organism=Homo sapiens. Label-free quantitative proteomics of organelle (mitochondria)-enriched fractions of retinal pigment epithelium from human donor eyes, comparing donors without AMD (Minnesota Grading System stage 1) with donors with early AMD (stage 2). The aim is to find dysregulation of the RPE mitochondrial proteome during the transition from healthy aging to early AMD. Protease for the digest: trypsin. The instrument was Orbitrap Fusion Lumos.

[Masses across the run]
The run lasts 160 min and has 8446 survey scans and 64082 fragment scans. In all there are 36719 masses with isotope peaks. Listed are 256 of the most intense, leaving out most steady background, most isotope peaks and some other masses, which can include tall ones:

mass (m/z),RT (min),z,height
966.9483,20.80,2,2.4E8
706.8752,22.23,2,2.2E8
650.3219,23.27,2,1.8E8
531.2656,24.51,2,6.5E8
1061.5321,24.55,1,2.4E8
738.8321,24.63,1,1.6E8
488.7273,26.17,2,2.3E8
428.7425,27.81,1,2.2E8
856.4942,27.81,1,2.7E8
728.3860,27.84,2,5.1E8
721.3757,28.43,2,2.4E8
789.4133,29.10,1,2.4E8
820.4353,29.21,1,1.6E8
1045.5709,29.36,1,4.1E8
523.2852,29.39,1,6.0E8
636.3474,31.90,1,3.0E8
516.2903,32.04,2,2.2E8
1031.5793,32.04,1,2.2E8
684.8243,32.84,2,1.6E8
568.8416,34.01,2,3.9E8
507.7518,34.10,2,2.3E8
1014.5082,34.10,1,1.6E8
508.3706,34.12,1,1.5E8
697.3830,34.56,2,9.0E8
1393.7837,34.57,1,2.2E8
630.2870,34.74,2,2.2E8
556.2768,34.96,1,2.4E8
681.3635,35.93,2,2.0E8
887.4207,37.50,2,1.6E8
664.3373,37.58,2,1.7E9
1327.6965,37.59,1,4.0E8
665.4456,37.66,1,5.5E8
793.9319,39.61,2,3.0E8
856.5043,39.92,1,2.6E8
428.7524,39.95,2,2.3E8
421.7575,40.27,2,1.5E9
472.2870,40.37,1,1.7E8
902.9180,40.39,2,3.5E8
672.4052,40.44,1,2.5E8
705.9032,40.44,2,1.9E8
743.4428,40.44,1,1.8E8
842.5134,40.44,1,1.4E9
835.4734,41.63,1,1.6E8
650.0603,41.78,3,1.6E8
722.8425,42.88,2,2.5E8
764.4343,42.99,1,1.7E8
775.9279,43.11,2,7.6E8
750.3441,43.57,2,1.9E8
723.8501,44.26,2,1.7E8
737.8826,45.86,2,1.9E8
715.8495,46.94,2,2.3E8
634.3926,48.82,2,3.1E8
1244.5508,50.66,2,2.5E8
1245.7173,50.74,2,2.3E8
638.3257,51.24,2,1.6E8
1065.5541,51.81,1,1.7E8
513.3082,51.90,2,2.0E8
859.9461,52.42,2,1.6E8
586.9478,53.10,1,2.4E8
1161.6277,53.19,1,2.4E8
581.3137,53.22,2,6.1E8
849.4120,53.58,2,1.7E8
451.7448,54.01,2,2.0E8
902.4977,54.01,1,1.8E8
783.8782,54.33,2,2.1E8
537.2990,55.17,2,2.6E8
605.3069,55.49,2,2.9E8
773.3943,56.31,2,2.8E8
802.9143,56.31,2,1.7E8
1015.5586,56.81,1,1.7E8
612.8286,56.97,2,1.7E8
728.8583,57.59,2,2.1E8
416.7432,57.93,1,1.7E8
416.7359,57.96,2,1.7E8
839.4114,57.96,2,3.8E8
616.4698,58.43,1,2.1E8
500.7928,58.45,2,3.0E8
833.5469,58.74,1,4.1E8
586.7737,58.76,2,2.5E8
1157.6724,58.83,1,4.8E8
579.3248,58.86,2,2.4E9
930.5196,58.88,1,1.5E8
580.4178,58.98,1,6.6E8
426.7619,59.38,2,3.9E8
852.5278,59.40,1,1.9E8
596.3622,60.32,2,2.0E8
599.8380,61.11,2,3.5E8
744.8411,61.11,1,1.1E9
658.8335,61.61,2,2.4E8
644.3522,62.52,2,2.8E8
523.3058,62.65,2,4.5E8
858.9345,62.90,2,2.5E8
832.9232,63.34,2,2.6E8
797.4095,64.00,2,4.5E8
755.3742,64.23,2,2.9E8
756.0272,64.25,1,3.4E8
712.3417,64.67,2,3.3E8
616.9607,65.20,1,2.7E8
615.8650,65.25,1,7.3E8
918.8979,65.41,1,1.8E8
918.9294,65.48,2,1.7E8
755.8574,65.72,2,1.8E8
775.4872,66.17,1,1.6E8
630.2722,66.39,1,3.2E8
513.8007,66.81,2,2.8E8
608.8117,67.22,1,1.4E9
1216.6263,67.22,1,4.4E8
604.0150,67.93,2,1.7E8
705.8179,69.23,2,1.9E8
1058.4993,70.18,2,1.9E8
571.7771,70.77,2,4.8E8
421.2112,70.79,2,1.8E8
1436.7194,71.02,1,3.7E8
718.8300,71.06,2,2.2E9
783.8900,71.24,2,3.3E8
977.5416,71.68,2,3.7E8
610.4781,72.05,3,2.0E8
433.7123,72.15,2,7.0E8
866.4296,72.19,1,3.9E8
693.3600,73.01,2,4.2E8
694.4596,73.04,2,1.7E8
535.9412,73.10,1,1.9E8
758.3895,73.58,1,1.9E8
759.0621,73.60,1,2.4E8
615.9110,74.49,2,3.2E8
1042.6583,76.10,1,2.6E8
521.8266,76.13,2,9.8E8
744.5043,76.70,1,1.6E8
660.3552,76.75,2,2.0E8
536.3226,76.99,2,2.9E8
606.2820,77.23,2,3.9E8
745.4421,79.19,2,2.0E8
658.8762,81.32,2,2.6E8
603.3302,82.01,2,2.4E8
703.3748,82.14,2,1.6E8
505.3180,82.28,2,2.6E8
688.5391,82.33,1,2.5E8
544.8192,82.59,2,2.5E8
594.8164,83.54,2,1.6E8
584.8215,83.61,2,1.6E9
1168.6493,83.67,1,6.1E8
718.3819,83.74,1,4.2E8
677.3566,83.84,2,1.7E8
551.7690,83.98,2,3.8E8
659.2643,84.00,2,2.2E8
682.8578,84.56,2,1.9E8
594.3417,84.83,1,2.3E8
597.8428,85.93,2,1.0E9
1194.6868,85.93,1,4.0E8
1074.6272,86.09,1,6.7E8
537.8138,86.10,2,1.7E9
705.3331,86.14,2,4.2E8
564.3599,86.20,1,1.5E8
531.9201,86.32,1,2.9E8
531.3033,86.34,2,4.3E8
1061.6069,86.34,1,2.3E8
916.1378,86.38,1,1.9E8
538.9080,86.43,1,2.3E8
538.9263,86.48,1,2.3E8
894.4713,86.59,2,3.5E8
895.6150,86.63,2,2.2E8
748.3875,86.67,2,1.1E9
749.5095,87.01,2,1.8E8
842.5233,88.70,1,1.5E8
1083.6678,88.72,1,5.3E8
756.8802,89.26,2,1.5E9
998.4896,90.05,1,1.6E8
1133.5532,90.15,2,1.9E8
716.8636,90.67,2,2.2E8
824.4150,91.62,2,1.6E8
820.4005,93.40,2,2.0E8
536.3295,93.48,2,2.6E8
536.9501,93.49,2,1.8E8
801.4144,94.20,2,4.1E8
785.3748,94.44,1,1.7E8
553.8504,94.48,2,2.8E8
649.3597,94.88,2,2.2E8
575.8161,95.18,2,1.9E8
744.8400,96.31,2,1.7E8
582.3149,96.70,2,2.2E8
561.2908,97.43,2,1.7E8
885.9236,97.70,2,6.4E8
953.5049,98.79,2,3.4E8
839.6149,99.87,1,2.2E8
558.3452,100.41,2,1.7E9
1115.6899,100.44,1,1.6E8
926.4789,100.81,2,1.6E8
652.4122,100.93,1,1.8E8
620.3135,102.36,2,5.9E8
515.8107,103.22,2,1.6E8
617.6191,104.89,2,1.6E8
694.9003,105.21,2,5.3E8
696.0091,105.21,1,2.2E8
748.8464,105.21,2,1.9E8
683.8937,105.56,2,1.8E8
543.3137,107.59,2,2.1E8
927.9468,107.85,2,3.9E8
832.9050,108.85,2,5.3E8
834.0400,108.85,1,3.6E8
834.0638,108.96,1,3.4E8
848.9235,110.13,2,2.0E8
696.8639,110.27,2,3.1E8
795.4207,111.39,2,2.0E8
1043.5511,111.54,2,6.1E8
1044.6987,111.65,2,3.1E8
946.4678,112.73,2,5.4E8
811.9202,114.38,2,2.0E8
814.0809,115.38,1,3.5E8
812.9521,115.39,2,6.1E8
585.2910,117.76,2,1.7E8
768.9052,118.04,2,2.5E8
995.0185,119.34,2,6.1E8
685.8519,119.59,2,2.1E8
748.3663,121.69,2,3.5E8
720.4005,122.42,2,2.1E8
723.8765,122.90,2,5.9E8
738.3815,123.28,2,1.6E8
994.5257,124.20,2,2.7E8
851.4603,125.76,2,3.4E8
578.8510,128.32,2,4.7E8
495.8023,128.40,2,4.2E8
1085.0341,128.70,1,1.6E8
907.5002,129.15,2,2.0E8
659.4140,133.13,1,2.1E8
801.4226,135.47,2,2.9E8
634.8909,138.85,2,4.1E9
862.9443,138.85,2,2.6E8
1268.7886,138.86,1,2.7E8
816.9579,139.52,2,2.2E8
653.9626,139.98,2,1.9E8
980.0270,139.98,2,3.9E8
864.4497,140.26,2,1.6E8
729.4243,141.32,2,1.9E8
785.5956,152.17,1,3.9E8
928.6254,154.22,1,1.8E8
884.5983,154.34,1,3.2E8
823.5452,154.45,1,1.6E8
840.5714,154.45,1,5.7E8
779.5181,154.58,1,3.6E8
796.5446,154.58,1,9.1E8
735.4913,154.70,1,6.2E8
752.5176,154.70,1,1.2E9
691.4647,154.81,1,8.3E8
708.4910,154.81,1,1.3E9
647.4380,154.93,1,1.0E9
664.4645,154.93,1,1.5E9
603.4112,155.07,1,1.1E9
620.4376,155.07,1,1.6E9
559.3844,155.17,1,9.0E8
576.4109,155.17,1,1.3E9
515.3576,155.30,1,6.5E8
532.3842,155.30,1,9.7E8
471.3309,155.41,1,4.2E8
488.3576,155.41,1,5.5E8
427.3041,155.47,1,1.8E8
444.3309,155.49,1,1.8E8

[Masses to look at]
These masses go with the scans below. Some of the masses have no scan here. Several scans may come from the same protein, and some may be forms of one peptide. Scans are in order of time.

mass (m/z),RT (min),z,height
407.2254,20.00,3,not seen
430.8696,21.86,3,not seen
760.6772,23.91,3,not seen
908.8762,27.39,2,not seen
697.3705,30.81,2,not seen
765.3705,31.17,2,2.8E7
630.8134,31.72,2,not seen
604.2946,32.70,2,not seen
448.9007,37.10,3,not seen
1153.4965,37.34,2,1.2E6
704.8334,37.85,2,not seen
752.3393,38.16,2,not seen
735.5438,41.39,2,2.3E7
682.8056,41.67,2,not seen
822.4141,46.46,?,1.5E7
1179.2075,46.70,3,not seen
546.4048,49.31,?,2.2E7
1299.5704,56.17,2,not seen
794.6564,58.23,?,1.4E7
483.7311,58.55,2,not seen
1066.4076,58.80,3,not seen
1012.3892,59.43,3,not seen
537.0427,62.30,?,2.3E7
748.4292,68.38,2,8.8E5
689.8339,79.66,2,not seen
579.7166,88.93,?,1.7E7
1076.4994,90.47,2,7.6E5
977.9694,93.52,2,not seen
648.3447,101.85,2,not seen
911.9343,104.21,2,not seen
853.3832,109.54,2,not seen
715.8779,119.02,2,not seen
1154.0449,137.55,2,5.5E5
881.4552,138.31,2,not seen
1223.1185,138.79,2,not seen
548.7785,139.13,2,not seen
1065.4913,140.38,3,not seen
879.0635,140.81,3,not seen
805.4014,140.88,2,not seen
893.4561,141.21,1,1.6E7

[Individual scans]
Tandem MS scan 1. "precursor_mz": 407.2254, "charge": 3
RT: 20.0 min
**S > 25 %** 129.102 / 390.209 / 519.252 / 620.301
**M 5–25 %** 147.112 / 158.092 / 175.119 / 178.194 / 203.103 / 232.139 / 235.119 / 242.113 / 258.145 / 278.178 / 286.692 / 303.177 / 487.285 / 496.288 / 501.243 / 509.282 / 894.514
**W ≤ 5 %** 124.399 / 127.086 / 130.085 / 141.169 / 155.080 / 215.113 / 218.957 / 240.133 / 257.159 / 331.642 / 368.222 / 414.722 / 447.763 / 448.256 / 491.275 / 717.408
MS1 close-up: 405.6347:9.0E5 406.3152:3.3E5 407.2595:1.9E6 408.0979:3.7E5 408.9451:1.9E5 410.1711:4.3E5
Annotation:
  129.102 b2²⁺
  390.209 y4
  519.252 y5
  620.301 y6
  303.177 y3
  501.243 y5-H2O
  487.285 b4
  232.139 y2
  175.119 y1
  158.092 y1-NH3
  258.145 internal KE
  215.113 y2-NH3
  240.133 internal KE-H2O
Proposed peptides:
- KKETITESAGR (99%)
From: Calcium load-activated calcium channel (TMCO1, Q9UM00)

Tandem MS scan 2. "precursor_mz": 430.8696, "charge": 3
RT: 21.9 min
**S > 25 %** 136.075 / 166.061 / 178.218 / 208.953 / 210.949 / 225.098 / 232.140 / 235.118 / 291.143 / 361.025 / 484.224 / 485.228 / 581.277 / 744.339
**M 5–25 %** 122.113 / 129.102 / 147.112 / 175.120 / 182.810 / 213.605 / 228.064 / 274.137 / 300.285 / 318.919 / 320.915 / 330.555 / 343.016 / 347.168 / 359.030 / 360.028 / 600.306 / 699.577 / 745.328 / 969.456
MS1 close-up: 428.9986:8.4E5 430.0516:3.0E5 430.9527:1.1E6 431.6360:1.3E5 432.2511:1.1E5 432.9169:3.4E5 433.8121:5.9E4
Annotation:
  581.277 y5
  235.118 b2
  136.075 imm Y
  232.140 y2
  485.228 y8²⁺
  225.098 internal HS
  484.224 y4
  291.143 y5²⁺
  744.339 y6
  969.456 y8
  274.137 b5²⁺
  347.168 y3
  175.120 y1
Proposed peptides:
- PHSPQYPHDGR (99%)
From: 5,6-dihydroxyindole-2-carboxylic acid oxidase (TYRP1, P17643)

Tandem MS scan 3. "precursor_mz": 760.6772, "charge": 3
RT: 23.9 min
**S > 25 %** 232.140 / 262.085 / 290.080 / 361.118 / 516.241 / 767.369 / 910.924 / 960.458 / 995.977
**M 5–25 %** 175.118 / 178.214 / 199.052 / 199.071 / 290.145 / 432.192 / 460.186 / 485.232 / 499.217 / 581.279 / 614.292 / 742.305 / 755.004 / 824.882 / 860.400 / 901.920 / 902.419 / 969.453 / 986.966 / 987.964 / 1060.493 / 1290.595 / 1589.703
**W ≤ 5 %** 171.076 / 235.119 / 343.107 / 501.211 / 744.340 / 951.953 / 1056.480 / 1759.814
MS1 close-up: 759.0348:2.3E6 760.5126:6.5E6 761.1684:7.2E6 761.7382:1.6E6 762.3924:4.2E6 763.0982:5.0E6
Relative to scan 2, the neutral mass is about 989.42 Da heavier. The peaks in common include scan 2's y1, y2, y5, y6, y8 and y8²⁺.
Annotation:
  361.118 b3
  910.924 y16²⁺
  290.080 b2
  767.369 y13²⁺
  995.977 y18²⁺
  232.140 y2
  960.458 y17²⁺
  262.085 a2
  860.400 y15²⁺
  175.118 y1
  581.279 y5
  969.453 y8
  824.882 y14²⁺
  1290.595 y11
  1060.493 y19²⁺
  902.419 y16-NH3²⁺
  460.186 b4
  432.192 a4
  755.004 precursor-NH3³⁺
  901.920 y16-H2O²⁺
  485.232 y8²⁺
  986.966 y18-H2O²⁺
  744.340 y6
  343.107 b3-H2O
  951.953 y17-NH3²⁺
  235.119 internal PH
  1056.480 y9
Proposed peptides:
- C[Carbamidomethyl]EAVTADSRPHSPQYPHDGR (99%)
From: 5,6-dihydroxyindole-2-carboxylic acid oxidase (TYRP1, P17643)

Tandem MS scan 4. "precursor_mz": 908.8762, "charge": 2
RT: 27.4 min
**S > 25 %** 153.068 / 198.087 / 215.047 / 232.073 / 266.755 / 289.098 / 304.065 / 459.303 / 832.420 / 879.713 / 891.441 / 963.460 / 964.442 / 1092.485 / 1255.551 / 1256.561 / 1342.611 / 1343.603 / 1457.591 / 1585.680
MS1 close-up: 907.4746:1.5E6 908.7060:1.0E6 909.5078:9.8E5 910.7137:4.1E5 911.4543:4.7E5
Annotation:
  1585.680 y14
  459.303 y4
  289.098 b3
  1343.603 y11 M+1
  963.460 y8
  1092.485 y9
  832.420 y7
  1255.551 y10
  1342.611 y11
  232.073 b2
Proposed peptides:
- AC[Carbamidomethyl]GADSYEMEEDGVRK (99%)
From: Epidermal growth factor receptor (EGFR, P00533)

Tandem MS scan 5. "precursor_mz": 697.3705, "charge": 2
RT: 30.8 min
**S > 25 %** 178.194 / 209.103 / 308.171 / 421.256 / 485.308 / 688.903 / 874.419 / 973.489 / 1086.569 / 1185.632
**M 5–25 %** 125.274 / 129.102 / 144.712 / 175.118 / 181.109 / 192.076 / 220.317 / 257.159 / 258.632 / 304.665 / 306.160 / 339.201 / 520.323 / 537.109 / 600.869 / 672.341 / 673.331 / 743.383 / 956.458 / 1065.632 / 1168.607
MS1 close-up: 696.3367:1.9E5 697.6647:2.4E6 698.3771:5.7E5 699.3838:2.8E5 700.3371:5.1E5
Annotation:
  308.171 b3
  209.103 b2
  1086.569 y10
  1185.632 y11
  874.419 y8
  973.489 y9
  421.256 b4
  743.383 y7
  1168.607 y11-NH3
  672.341 y6
  520.323 b5
  956.458 y9-NH3
  181.109 a2
Proposed peptides:
- AHVIVMAATNRPN (99%)
From: Transitional endoplasmic reticulum ATPase (VCP, P55072)

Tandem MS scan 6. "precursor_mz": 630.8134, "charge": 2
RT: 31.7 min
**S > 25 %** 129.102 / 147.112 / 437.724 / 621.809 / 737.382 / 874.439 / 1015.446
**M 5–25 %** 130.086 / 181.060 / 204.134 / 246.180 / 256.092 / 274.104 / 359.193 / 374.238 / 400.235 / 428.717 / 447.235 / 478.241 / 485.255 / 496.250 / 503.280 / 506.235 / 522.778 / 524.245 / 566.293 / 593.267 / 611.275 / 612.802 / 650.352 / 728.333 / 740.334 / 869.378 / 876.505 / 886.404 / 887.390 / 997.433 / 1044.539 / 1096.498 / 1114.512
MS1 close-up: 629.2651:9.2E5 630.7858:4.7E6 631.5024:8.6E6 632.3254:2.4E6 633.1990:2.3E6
Annotation:
  621.809 precursor-H2O²⁺
  737.382 y6
  874.439 y7
  437.724 y7²⁺
  147.112 y1
  1015.446 b9
  129.102 y1-H2O
  997.433 b9-H2O
  130.086 y1-NH3
  566.293 y10²⁺
  887.390 b8
  246.180 y2
  524.245 b5
  869.378 b8-H2O
  274.104 b3
  650.352 y5
  506.235 b5-H2O
  522.778 y9²⁺
  740.334 b7-H2O
  1114.512 b10
  256.092 b3-H2O
  1096.498 b10-H2O
  496.250 a5
  593.267 b6-H2O
  611.275 b6
  503.280 y4
  428.717 y7-H2O²⁺
  485.255 y8-H2O²⁺
  1044.539 y9
  374.238 y3
Proposed peptides:
- ESGLHSFEQVK (99%)
From: Long-chain-fatty-acid--CoA ligase 6 (ACSL6, Q9UKU0)

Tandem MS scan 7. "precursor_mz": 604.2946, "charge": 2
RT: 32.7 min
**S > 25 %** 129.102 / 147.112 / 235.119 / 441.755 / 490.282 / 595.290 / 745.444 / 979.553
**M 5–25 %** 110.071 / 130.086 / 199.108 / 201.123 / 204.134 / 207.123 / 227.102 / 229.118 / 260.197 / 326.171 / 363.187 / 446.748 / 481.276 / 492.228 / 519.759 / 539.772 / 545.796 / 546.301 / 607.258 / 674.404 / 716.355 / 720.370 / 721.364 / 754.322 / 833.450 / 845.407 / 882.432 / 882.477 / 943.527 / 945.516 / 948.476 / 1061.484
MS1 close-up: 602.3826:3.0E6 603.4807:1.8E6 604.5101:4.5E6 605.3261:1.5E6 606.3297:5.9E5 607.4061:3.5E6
Annotation:
  129.102 y1-H2O
  147.112 y1
  595.290 precursor-H2O²⁺
  130.086 y1-NH3
  492.228 y4
  1061.484 b9
  721.364 y6
  363.187 y3
  845.407 b7
  716.355 b6
Proposed peptides:
- VFE[Dehydrated]EKTESEK (20%)
- VFEE[Dehydrated]KTESEK (20%)
- anything else (60%)
The doubt is over which residue is modified.
From: Mitochondrial transcription rescue factor 1 (MTRES1, Q9P0P8), if the peptide is right

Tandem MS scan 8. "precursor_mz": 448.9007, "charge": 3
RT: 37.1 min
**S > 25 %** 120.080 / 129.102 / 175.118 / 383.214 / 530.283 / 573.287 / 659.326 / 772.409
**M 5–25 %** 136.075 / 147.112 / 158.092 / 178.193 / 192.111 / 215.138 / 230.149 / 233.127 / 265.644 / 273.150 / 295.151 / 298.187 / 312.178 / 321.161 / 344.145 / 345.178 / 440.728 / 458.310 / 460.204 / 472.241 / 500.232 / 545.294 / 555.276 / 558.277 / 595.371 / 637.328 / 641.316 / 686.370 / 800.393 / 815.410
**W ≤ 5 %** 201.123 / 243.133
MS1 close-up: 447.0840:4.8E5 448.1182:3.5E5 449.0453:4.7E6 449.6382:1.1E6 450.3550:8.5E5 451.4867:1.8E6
Annotation:
  659.326 y5
  530.283 y4
  573.287 b5
  383.214 y3
  175.118 y1
  120.080 imm F
  772.409 y6
  312.178 y2
  460.204 b4
  641.316 y5-H2O
  344.145 internal DDI
  321.161 y5-H2O²⁺
  686.370 b6
  230.149 b2
  545.294 a5
  265.644 y4²⁺
  555.276 b5-H2O
  472.241 internal KDDI
  345.178 b3
  815.410 b7
  558.277 y9²⁺
  295.151 y2-NH3
  192.111 y3²⁺
  215.138 internal IE-CO
  158.092 y1-NH3
  243.133 internal IE
Proposed peptides:
- TKDDIIEFAHR (99%)
From: Protein disulfide-isomerase TMX3 (TMX3, Q96JJ7)

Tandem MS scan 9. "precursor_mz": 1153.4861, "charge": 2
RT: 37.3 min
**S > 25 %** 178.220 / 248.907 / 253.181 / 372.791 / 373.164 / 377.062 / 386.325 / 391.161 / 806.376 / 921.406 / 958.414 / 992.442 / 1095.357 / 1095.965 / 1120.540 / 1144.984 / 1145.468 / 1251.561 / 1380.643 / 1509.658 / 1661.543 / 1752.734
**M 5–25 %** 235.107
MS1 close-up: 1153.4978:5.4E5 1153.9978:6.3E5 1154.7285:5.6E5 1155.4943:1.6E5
Annotation:
  992.442 y8
  806.376 y6
  1144.984 precursor-NH3²⁺
  1251.561 y10
  1120.540 y9
  1509.658 y12
  1752.734 y14
  921.406 y7
  1380.643 y11
  1095.965 y17²⁺
  958.414 y15²⁺
  391.161 b3
  235.107 a2
Proposed peptides:
- DFQYNEEEMKADKEEMNR (99%)
From: V-type proton ATPase subunit C 1 (ATP6V1C1, P21283)

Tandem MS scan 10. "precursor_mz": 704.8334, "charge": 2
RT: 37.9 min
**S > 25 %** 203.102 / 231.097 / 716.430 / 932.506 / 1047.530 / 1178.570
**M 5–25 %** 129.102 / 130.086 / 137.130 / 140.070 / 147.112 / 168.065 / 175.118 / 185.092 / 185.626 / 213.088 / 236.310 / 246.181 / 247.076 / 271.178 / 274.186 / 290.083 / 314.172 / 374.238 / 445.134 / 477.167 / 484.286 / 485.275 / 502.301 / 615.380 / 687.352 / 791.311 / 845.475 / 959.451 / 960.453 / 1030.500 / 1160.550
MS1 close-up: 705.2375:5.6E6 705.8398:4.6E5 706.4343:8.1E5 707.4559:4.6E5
Annotation:
  231.097 b2
  203.102 a2
  1178.570 y10
  1047.530 y9
  932.506 y8
  716.430 y6
  502.301 y4
  845.475 y7
  147.112 y1
  615.380 y5
  374.238 y3
  129.102 y1-H2O
  1030.500 y9-NH3
  485.275 y4-NH3
  246.181 y2
  130.086 y1-NH3
  247.076 internal MD
  1160.550 y10-H2O
  213.088 b2-H2O
  477.167 b4
  484.286 y4-H2O
Proposed peptides:
- TEMDSETLQQVK (99%)
From: Anion exchange transporter (SLC26A7, Q8TE54)

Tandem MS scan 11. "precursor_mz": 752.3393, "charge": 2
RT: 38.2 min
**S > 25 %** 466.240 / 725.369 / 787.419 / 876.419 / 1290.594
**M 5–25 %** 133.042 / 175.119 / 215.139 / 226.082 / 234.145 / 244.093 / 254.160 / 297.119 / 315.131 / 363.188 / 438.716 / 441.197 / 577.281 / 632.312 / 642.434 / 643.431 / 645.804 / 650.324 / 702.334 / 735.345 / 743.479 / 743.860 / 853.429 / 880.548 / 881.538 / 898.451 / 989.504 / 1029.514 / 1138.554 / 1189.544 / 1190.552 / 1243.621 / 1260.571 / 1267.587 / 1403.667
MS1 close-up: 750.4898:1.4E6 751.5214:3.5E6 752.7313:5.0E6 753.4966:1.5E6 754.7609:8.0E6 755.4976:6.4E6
Annotation:
  787.419 y7
  1029.514 y9
  226.082 b2-H2O
  441.197 internal PLDD
  297.119 b3-H2O
  244.093 b2
  234.145 y2
  1260.571 y11
  577.281 y5
  133.042 imm C(cam)
  1190.552 y10 M+1
  1189.544 y10
  315.131 b3
  898.451 y8-NH3
Proposed peptides:
- ENAC[Carbamidomethyl]NQPLDDISK (99%)
From: Anion exchange transporter (SLC26A7, Q8TE54)

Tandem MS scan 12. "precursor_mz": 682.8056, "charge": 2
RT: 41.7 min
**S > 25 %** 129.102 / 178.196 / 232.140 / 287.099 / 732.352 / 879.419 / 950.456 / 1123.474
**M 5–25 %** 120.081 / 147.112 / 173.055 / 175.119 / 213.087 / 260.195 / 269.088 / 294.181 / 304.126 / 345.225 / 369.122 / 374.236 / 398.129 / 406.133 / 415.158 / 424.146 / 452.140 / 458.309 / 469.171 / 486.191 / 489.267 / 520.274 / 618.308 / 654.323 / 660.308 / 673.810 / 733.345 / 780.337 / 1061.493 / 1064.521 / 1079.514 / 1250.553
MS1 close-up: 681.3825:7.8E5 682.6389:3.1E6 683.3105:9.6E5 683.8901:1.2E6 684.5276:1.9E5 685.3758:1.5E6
Annotation:
  879.419 y7
  950.456 y8
  732.352 y6
  129.102 y1-H2O
  287.099 b3
  398.129 b4-NH3
  489.267 y4
  147.112 y1
  618.308 y5
  415.158 b4
  1061.493 y9-NH3
  120.081 imm F
  469.171 b5-NH3
  374.236 y3
  269.088 b3-H2O
  673.810 precursor-H2O²⁺
  486.191 b5
  260.195 y2
  173.055 b2
Proposed peptides:
- N[Deamidated]GNQAFNEDNLK (98%)
From: Ragulator complex protein LAMTOR2 (LAMTOR2, Q9Y2Q5)

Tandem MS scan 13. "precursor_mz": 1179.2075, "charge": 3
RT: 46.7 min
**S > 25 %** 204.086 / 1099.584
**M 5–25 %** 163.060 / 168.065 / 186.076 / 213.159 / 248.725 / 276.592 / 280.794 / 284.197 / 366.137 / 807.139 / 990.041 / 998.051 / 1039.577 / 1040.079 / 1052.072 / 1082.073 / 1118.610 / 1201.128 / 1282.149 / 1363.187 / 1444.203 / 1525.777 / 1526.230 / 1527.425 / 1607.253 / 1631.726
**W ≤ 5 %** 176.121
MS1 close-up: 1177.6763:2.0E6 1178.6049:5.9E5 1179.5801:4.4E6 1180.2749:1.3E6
Annotation: none made
Proposed peptides: no reliable match

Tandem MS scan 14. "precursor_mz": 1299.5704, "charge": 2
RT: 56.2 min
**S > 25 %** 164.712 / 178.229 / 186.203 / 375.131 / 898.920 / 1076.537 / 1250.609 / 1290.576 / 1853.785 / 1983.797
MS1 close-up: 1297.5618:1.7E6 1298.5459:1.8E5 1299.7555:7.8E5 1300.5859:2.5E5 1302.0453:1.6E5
Annotation:
  1290.576 precursor-H2O²⁺
  375.131 b3
  1853.785 y17
  1983.797 b18
  1250.609 y12
  1076.537 y10
Proposed peptides:
- MENLKEEEDDDSSTASDSDVLIR (60%)
- anything else (40%)
From: Transmembrane protein 104 (TMEM104, Q8NE00), if the peptide is right

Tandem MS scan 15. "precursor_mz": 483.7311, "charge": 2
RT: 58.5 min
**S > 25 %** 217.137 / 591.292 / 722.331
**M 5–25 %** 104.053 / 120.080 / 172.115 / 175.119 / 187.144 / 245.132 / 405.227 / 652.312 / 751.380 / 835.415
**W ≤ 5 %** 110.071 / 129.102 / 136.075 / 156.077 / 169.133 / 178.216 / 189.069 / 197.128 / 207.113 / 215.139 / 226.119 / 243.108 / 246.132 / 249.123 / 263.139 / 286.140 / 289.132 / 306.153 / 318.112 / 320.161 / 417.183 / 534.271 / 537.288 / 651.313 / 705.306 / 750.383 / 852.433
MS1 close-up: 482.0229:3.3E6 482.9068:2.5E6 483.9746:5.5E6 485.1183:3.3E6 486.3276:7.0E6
Annotation:
  722.331 y6
  217.137 a2
  591.292 y5
  835.415 y7
  245.132 b2
  104.053 imm M
  175.119 y1
  405.227 y3
  534.271 y4
  318.112 internal MGE
  705.306 y6-NH3
  289.132 y2-NH3
  417.183 internal MGEV
  286.140 internal GEV
  189.069 internal MG
Proposed peptides:
- MLMGEVMR (99%)
From: V-type proton ATPase subunit D (ATP6V1D, Q9Y5K8)

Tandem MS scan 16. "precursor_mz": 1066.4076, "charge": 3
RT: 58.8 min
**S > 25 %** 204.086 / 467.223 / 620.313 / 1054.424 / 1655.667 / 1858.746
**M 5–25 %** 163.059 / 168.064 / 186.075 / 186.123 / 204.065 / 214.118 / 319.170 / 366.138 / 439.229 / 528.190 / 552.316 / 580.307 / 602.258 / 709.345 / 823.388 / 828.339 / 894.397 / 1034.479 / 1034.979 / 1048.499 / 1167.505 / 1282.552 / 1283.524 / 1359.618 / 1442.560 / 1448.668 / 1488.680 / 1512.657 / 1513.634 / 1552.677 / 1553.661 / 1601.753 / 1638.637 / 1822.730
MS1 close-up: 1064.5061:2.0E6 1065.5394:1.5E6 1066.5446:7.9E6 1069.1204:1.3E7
Annotation:
  204.086 HexNAc oxonium
  1655.667 Y0
  1858.746 Y1
  1054.424 y9
  186.075 HexNAc-H2O oxonium
  1442.560 y12
  366.138 HexHexNAc oxonium
  168.064 HexNAc-2H2O oxonium
  894.397 y8
  1167.505 y10
  319.170 y3
  828.339 Y0²⁺
  1282.552 y11
  186.123 a2
  214.118 b2
  602.258 b5
  528.190 Hex2HexNAc oxonium
Proposed peptides:
- N[Glycan:HexNAc2Hex7]VC[Carbamidomethyl]DIC[Carbamidomethyl]TDDLMGSR as its M+1 isotope (90%)
From: 5,6-dihydroxyindole-2-carboxylic acid oxidase (TYRP1, P17643)

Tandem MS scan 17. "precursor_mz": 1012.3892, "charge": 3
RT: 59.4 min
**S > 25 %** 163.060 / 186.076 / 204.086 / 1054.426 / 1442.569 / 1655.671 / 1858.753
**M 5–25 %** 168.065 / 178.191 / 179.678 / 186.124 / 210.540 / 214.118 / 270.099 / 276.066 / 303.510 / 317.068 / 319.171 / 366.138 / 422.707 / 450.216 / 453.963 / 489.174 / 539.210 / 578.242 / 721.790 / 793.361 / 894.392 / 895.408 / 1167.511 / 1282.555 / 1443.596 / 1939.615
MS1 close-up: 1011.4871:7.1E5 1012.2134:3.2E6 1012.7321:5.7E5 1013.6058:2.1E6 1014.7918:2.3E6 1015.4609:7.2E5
Annotation:
  204.086 HexNAc oxonium
  1054.426 y9
  1655.671 Y0
  1442.569 y12
  1858.753 Y1
  186.076 HexNAc-H2O oxonium
  168.065 HexNAc-2H2O oxonium
  366.138 HexHexNAc oxonium
  1282.555 y11
  894.392 y8
  1167.511 y10
  319.171 y3
  721.790 y12²⁺
  793.361 y7
  186.124 a2
  214.118 b2
  489.174 b4
  276.066 internal C[Carbamidomethyl]D
  450.216 y4
Proposed peptides:
- N[Glycan:HexNAc2Hex6]VC[Carbamidomethyl]DIC[Carbamidomethyl]TDDLMGSR as its M+1 isotope (90%)
From: 5,6-dihydroxyindole-2-carboxylic acid oxidase (TYRP1, P17643)

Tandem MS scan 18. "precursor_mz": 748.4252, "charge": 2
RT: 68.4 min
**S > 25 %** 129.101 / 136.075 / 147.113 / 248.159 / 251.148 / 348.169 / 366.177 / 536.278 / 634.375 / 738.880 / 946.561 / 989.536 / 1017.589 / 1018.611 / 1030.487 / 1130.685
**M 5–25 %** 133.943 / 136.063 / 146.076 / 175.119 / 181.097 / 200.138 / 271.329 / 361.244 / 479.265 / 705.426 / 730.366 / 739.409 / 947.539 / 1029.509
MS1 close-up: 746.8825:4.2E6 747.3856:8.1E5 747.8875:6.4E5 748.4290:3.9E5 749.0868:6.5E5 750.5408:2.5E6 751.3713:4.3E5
Annotation:
  366.177 b3
  1017.589 y10
  634.375 y12²⁺
  1130.685 y11
  248.159 y2
  348.169 b3-H2O
  946.561 y9
  129.101 y1-H2O
  147.113 y1
  739.409 precursor-H2O²⁺
  705.426 y7
  479.265 b4
  361.244 y3
Proposed peptides:
- EVHLAQLTAATLTK (99%)
From: Intermembrane lipid transfer protein VPS13A (VPS13A, Q96RL7)

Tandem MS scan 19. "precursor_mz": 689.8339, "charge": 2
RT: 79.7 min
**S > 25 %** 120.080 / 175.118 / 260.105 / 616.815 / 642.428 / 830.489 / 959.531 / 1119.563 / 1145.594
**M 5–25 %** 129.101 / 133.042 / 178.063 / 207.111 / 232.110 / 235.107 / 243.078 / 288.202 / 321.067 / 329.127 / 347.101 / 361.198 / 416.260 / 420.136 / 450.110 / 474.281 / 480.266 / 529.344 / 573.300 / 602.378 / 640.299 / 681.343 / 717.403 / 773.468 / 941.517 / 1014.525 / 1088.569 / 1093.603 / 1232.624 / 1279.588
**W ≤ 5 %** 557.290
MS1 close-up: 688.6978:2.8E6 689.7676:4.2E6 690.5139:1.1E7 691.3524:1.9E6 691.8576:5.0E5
Annotation:
  1119.563 y9
  830.489 y7
  959.531 y8
  260.105 b2
  642.428 y5
  175.118 y1
  529.344 y4
  416.260 y3
  232.110 a2
  773.468 y6
  133.042 imm C(cam)
  288.202 y2
  941.517 y8-H2O
  321.067 internal C[Carbamidomethyl]C[Carbamidomethyl]
  347.101 internal C[Carbamidomethyl]EG
  1279.588 y10
  480.266 y8²⁺
  450.110 internal C[Carbamidomethyl]C[Carbamidomethyl]E
  420.136 b3
  640.299 y10²⁺
Proposed peptides:
- VC[Carbamidomethyl]C[Carbamidomethyl]EGMLIQLR (99%)
From: PAT complex subunit CCDC47 (CCDC47, Q96A33)
Looks chimeric with: FSGEELDKLWR (2+), giving b2 235.107, y2 361.198, y3 474.281, y4 602.378, y5 717.403, y8 1088.569, y9 1145.594, y10 1232.624

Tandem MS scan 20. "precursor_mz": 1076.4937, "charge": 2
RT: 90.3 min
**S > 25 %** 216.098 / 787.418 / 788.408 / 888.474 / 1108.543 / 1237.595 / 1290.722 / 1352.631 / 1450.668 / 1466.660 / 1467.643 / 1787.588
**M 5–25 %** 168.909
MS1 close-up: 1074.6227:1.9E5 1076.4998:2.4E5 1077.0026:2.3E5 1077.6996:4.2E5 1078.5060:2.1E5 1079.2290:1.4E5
Annotation:
  1466.660 y13
  787.418 y7
  1108.543 y10
  1237.595 y11
  888.474 y8
  1352.631 y12
  216.098 b3
Proposed peptides:
- GASLEEVNDEGYTPLMEAAR (90%)
From: Ankyrin repeat domain-containing protein 17 (ANKRD17, O75179)

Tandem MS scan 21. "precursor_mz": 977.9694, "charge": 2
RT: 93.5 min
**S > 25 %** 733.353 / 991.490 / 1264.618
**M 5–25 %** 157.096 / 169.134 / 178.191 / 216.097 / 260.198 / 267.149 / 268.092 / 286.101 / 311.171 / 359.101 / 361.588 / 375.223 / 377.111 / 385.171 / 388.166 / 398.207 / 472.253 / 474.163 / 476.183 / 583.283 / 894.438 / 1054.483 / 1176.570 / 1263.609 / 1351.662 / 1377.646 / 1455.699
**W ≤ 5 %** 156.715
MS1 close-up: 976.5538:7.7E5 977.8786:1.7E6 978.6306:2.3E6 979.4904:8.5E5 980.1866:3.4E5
Annotation:
  991.490 y8
  267.149 a2
  894.438 y7
  1377.646 y12
  311.171 internal PVN
  1263.609 y11
  1176.570 y10
  260.198 y2
  583.283 internal PVNSGQ
Proposed peptides:
- FFSPVNSGQPPNYEMLK (90%)
From: Interferon-induced transmembrane protein 3 (IFITM3, Q01628) (or a close relative)

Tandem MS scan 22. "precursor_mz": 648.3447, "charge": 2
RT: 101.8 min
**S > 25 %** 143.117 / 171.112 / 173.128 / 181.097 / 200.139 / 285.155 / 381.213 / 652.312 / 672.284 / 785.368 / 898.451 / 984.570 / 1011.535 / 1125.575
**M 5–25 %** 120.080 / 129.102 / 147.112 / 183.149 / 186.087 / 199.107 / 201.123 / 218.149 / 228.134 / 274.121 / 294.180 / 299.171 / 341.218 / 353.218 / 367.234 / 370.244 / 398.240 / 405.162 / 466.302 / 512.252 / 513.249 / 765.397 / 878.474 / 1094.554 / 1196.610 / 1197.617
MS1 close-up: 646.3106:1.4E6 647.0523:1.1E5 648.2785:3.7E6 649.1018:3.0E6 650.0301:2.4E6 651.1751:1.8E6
Annotation:
  785.368 y6
  898.451 y7
  285.155 b3
  672.284 y5
  171.112 b2
  143.117 a2
  200.139 y2-H2O
  1011.535 y8
  1125.575 y9
  381.213 y3
  370.244 a4
  398.240 b4
  218.149 y2
  512.252 y4
  341.218 internal NLL
  228.134 internal NL
  147.112 y1
  299.171 internal ANL
  186.087 internal AN
  1197.617 y10 M+1
  201.123 y2-NH3
  129.102 y1-H2O
  274.121 internal LC[Carbamidomethyl]
  405.162 internal LC[Carbamidomethyl]M
  1196.610 y10
Proposed peptides:
- VANLLLC[Carbamidomethyl]MYAK (99%)
From: Ragulator complex protein LAMTOR2 (LAMTOR2, Q9Y2Q5)

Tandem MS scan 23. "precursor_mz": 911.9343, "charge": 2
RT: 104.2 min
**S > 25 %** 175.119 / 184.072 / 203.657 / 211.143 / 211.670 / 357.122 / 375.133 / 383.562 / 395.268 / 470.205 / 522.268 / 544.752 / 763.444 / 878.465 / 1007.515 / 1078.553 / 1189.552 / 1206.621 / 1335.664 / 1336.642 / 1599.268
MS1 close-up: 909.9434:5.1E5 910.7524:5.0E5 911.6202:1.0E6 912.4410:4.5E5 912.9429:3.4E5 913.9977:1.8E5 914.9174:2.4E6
Annotation:
  1335.664 y11
  1078.553 y9
  357.122 b3-H2O
  375.133 b3
  1007.515 y8
  763.444 y6
  470.205 b4-H2O
  1206.621 y10
  522.268 y4
  175.119 y1
  878.465 y7
Proposed peptides:
- [Acetyl]-MNSLEQAEDLKAFER (99%)
From: Nuclear envelope phosphatase-regulatory subunit 1 (CNEP1R1, Q8N9A8)

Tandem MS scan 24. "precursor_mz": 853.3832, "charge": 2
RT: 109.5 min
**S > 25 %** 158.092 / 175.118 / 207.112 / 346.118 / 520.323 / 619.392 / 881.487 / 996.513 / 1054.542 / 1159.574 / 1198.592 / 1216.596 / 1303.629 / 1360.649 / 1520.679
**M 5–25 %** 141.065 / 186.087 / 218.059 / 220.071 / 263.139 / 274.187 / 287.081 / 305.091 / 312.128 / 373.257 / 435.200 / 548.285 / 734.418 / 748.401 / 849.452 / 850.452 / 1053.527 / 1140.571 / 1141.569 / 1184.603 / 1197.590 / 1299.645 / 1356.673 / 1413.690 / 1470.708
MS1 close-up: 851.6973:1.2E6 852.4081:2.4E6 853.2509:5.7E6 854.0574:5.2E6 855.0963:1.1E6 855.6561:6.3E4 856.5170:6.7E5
Annotation:
  1360.649 y12
  996.513 y8
  1216.596 y10
  881.487 y7
  619.392 y5
  1303.629 y11
  1198.592 y10-H2O
  175.118 y1
  1159.574 y9
  520.323 y4
  158.092 a2
  346.118 b3
  1520.679 y13
  186.087 b2
  274.187 y2
  734.418 y6
  1141.569 y9-H2O
  373.257 y3
  305.091 internal C[Carbamidomethyl]GS
  218.059 internal C[Carbamidomethyl]G
  287.081 internal C[Carbamidomethyl]GS-H2O
Proposed peptides:
- NAC[Carbamidomethyl]GSGYDFDVFVVR (99%)
From: NADH dehydrogenase [ubiquinone] flavoprotein 1, mitochondrial (NDUFV1, P49821)
Looks chimeric with: SFGGGTGSGFTSLLMER (2+), giving y3 435.200, y4 548.285, y6 748.401, y7 849.452, y10 1140.571, y11 1197.590

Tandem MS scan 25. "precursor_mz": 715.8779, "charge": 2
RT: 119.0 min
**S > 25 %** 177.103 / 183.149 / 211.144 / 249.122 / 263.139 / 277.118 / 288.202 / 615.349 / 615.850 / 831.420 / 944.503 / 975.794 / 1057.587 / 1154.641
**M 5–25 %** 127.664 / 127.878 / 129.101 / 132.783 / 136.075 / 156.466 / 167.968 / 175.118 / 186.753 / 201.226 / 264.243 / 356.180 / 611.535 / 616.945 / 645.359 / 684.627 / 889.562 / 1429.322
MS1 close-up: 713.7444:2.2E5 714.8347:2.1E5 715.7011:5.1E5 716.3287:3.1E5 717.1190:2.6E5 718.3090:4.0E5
Annotation:
  831.420 y7
  944.503 y8
  288.202 y2
  211.144 internal PL
  1154.641 y10
  183.149 internal PL-CO
  277.118 b2
  249.122 a2
  1057.587 y9
  645.359 y5
  175.118 y1
Proposed peptides:
- FEPLLGEELDLR (99%)
From: Integrin beta-4 (ITGB4, P16144)

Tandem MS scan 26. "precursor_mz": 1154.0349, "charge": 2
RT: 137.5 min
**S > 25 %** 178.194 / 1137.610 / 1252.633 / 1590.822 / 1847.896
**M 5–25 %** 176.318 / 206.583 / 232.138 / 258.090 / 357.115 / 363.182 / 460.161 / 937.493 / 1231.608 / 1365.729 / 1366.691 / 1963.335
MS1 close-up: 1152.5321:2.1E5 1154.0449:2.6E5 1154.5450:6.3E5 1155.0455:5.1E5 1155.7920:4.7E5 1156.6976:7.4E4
Annotation:
  1590.822 y15
  1847.896 y17
  1252.633 y12
  1137.610 y11
  937.493 y9
  258.090 internal C[Carbamidomethyl]P
  363.182 y3
  1365.729 y13
  232.138 y2
  460.161 b5
Proposed peptides:
- NGAGC[Carbamidomethyl]PC[Carbamidomethyl]PQLDSLAGSFLVMGR (90%)
From: Secreted frizzled-related protein 5 (SFRP5, Q5T4F7)

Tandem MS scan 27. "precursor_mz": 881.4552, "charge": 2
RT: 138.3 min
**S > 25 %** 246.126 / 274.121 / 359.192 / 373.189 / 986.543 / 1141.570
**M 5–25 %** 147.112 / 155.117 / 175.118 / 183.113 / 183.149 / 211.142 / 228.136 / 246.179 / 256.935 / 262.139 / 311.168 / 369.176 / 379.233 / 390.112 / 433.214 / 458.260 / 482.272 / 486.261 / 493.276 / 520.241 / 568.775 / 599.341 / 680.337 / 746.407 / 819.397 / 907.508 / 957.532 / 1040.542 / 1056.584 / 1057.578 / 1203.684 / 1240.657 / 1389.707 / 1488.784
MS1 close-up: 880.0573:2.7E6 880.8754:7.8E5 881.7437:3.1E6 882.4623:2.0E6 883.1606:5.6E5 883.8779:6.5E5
Annotation:
  246.126 a2
  359.192 y3
  274.121 b2
  373.189 b3
  458.260 y4
  1389.707 y13
  957.532 y9
  147.112 y1
  1057.578 y10 M+1
  1488.784 y14
  1056.584 y10
  262.139 y2
Proposed peptides:
- C[Carbamidomethyl]LVGEFVSDALLVPDK (99%)
From: Amyloid-beta precursor protein (APP, P05067)

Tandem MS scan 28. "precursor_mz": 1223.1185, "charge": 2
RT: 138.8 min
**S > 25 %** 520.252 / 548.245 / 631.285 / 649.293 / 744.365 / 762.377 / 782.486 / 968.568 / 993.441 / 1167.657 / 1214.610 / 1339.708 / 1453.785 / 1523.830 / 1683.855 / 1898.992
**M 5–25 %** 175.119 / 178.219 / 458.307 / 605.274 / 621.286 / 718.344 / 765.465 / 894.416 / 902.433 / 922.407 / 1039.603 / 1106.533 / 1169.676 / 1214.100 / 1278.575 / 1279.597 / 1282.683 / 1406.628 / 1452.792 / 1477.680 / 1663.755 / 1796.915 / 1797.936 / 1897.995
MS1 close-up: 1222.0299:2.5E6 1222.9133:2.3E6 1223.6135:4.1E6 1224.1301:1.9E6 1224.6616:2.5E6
Annotation:
  782.486 y7
  1339.708 y13
  1167.657 y11
  1683.855 y16
  649.293 b6
  548.245 b5
  968.568 y8
  520.252 a5
  744.365 b7-H2O
  1523.830 y15
  1214.610 precursor-NH3²⁺
  762.377 b7
  993.441 b9
  1453.785 y14 M+1
  631.285 b6-H2O
  1898.992 y18 M+1
  1039.603 y9
  1406.628 b14
  1452.792 y14
  1477.680 b15
  1106.533 b10
  922.407 b8
  1278.575 b12
  458.307 y4
  175.119 y1
  1897.995 y18
  1663.755 b16
  765.465 y7-NH3
  894.416 a8
  1282.683 y12
Proposed peptides:
- [Gln->pyro-Glu]-QIEGHTIC[Carbamidomethyl]ALGDGAAWPVQGLIR (99%)
From: NADH dehydrogenase [ubiquinone] flavoprotein 1, mitochondrial (NDUFV1, P49821)

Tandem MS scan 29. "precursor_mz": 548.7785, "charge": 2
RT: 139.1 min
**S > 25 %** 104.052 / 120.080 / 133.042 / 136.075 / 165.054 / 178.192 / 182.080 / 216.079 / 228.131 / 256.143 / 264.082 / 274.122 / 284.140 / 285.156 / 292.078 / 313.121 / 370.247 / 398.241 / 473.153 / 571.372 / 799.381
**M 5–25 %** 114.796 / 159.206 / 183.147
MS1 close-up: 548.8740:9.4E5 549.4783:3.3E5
Against scan 22, the neutral mass is about 199.13 Da lighter. Shared peaks include that scan's b3 and b4. Shifted by that mass: that scan's y3 to 182.080 (y1 here), y4 to 313.121 (y2 here), y5 to 473.153 (y3 here).
Annotation:
  136.075 imm Y
  182.080 y1
  104.052 imm M
  473.153 y3
  133.042 imm C(cam)
  285.156 b3
  274.122 internal LC[Carbamidomethyl]
  313.121 y2
  398.241 b4
  264.082 internal C[Carbamidomethyl]M-CO
  370.247 a4
  292.078 internal C[Carbamidomethyl]M
Proposed peptides:
- VANLLLC[Carbamidomethyl]MY (99%)
From: Ragulator complex protein LAMTOR2 (LAMTOR2, Q9Y2Q5)

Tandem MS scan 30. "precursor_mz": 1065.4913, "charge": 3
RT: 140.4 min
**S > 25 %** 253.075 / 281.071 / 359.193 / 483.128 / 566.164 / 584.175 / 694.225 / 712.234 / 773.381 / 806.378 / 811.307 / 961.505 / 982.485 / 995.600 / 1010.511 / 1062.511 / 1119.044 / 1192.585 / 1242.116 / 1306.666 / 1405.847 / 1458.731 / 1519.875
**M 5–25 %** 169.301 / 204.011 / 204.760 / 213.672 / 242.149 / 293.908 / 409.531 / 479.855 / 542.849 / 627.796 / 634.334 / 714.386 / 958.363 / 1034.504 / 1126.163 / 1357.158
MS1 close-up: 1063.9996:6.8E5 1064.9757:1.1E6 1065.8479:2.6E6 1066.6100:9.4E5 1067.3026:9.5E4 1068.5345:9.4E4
Annotation:
  1192.585 y19²⁺
  1062.511 y17²⁺
  811.307 b7
  712.234 b6
  483.128 b4
  694.225 b6-H2O
  1242.116 y20²⁺
  584.175 b5
  1119.044 y18²⁺
  961.505 y7
  253.075 a2
  281.071 b2
  566.164 b5-H2O
  982.485 y16²⁺
  773.381 y12²⁺
  958.363 b8
Proposed peptides:
- C[Pyro-carbamidomethyl]HSDTQVFLC[Carbamidomethyl]SLFAPVC[Carbamidomethyl]LDRPIYPC[Carbamidomethyl]R (40%)
- anything else (60%)
From: Secreted frizzled-related protein 5 (SFRP5, Q5T4F7), if the peptide is right

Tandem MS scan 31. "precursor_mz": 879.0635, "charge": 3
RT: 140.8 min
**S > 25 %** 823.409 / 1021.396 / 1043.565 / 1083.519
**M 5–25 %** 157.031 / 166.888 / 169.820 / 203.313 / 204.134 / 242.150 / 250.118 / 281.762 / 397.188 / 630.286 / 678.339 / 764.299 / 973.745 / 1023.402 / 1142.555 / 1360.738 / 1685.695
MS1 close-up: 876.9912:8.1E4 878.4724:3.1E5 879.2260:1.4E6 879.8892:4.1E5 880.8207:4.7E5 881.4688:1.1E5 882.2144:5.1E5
Annotation:
  1083.519 y9
  823.409 y7
  1021.396 b8
  764.299 b6
  204.134 y2
Proposed peptides:
- DMQEM[Oxidation]LQEPSFSLPYWNFATGK (35%)
- DM[Oxidation]QEMLQEPSFSLPYWNFATGK (25%)
- anything else (40%)
The doubt is over which residue is modified.
From: 5,6-dihydroxyindole-2-carboxylic acid oxidase (TYRP1, P17643), if the peptide is right

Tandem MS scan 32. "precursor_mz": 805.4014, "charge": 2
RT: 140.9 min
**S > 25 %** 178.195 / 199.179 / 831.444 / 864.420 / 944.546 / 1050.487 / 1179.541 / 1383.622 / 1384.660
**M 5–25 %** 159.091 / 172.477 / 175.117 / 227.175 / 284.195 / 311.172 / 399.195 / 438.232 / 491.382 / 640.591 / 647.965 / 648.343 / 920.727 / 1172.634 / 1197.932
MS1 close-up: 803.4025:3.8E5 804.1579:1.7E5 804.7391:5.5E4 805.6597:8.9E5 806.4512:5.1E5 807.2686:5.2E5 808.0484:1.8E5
Annotation:
  1383.622 y11
  199.179 a2
  1050.487 y8
  1179.541 y9
  864.420 y7
  284.195 b3
  648.343 y5
  175.117 y1
  227.175 b2
  159.091 imm W
Proposed peptides:
- LLGFEWTDLSSWR (99%)
From: Vitamin K-dependent gamma-carboxylase (GGCX, P38435)

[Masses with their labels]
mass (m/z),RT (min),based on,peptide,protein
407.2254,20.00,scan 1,KKETITESAGR,TMCO1
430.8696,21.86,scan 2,PHSPQYPHDGR,TYRP1
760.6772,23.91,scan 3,C[Carbamidomethyl]EAVTADSRPHSPQYPHDGR,TYRP1
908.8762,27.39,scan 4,AC[Carbamidomethyl]GADSYEMEEDGVRK,EGFR
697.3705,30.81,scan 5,AHVIVMAATNRPN,VCP
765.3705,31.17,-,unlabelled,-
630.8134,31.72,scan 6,ESGLHSFEQVK,ACSL6
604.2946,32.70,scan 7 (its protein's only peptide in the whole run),VFE[Dehydrated]EKTESEK (only a guess),"MTRES1, if the peptide is right (rests on one peptide)"
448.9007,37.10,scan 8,TKDDIIEFAHR,TMX3
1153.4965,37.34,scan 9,DFQYNEEEMKADKEEMNR,ATP6V1C1
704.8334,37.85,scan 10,TEMDSETLQQVK,SLC26A7
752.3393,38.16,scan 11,ENAC[Carbamidomethyl]NQPLDDISK,SLC26A7
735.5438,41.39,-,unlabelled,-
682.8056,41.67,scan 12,N[Deamidated]GNQAFNEDNLK,LAMTOR2
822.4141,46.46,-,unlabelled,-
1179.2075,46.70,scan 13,unlabelled,-
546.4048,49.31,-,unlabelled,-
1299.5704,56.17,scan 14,MENLKEEEDDDSSTASDSDVLIR (uncertain),"TMEM104, if the peptide is right"
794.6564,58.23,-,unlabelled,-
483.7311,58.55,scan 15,MLMGEVMR,ATP6V1D
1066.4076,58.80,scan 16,N[Glycan:HexNAc2Hex7]VC[Carbamidomethyl]DIC[Carbamidomethyl]TDDLMGSR as its M+1 isotope,TYRP1
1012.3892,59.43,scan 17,N[Glycan:HexNAc2Hex6]VC[Carbamidomethyl]DIC[Carbamidomethyl]TDDLMGSR as its M+1 isotope,TYRP1
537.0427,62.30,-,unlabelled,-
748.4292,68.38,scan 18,EVHLAQLTAATLTK,VPS13A
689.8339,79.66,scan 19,VC[Carbamidomethyl]C[Carbamidomethyl]EGMLIQLR,CCDC47
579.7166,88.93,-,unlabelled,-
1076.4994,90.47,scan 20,GASLEEVNDEGYTPLMEAAR,ANKRD17
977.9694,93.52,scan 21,FFSPVNSGQPPNYEMLK,IFITM3 (or a close relative)
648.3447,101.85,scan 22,VANLLLC[Carbamidomethyl]MYAK,LAMTOR2
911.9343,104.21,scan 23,[Acetyl]-MNSLEQAEDLKAFER,CNEP1R1
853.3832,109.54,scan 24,NAC[Carbamidomethyl]GSGYDFDVFVVR,NDUFV1
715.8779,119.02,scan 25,FEPLLGEELDLR,ITGB4
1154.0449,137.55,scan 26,NGAGC[Carbamidomethyl]PC[Carbamidomethyl]PQLDSLAGSFLVMGR,SFRP5
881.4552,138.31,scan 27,C[Carbamidomethyl]LVGEFVSDALLVPDK,APP
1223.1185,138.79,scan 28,[Gln->pyro-Glu]-QIEGHTIC[Carbamidomethyl]ALGDGAAWPVQGLIR,NDUFV1
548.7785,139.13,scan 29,VANLLLC[Carbamidomethyl]MY,LAMTOR2
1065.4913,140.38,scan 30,C[Pyro-carbamidomethyl]HSDTQVFLC[Carbamidomethyl]SLFAPVC[Carbamidomethyl]LDRPIYPC[Carbamidomethyl]R (only a guess),"SFRP5, if the peptide is right"
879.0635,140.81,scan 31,DMQEM[Oxidation]LQEPSFSLPYWNFATGK (only a guess),"TYRP1, if the peptide is right"
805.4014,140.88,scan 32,LLGFEWTDLSSWR,GGCX
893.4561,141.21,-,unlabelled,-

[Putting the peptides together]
- Scans 2, 3, 16 and 17: 3 peptides of 5,6-dihydroxyindole-2-carboxylic acid oxidase (TYRP1, P17643). These scans cover residues 65-84 and 256-269 of its 537 residues. Scan 31 may belong here too.
- Scans 10 and 11: 2 peptides of Anion exchange transporter (SLC26A7, Q8TE54). These scans cover residues 492-503 and 530-542 of its 656 residues.
- Scans 12, 22 and 29: 3 peptides of Ragulator complex protein LAMTOR2 (LAMTOR2, Q9Y2Q5). These scans cover residues 59-70 and 86-96 of its 125 residues.
- Scans 24 and 28: 2 peptides of NADH dehydrogenase [ubiquinone] flavoprotein 1, mitochondrial (NDUFV1, P49821). These scans cover residues 185-199 and 418-440 of its 464 residues.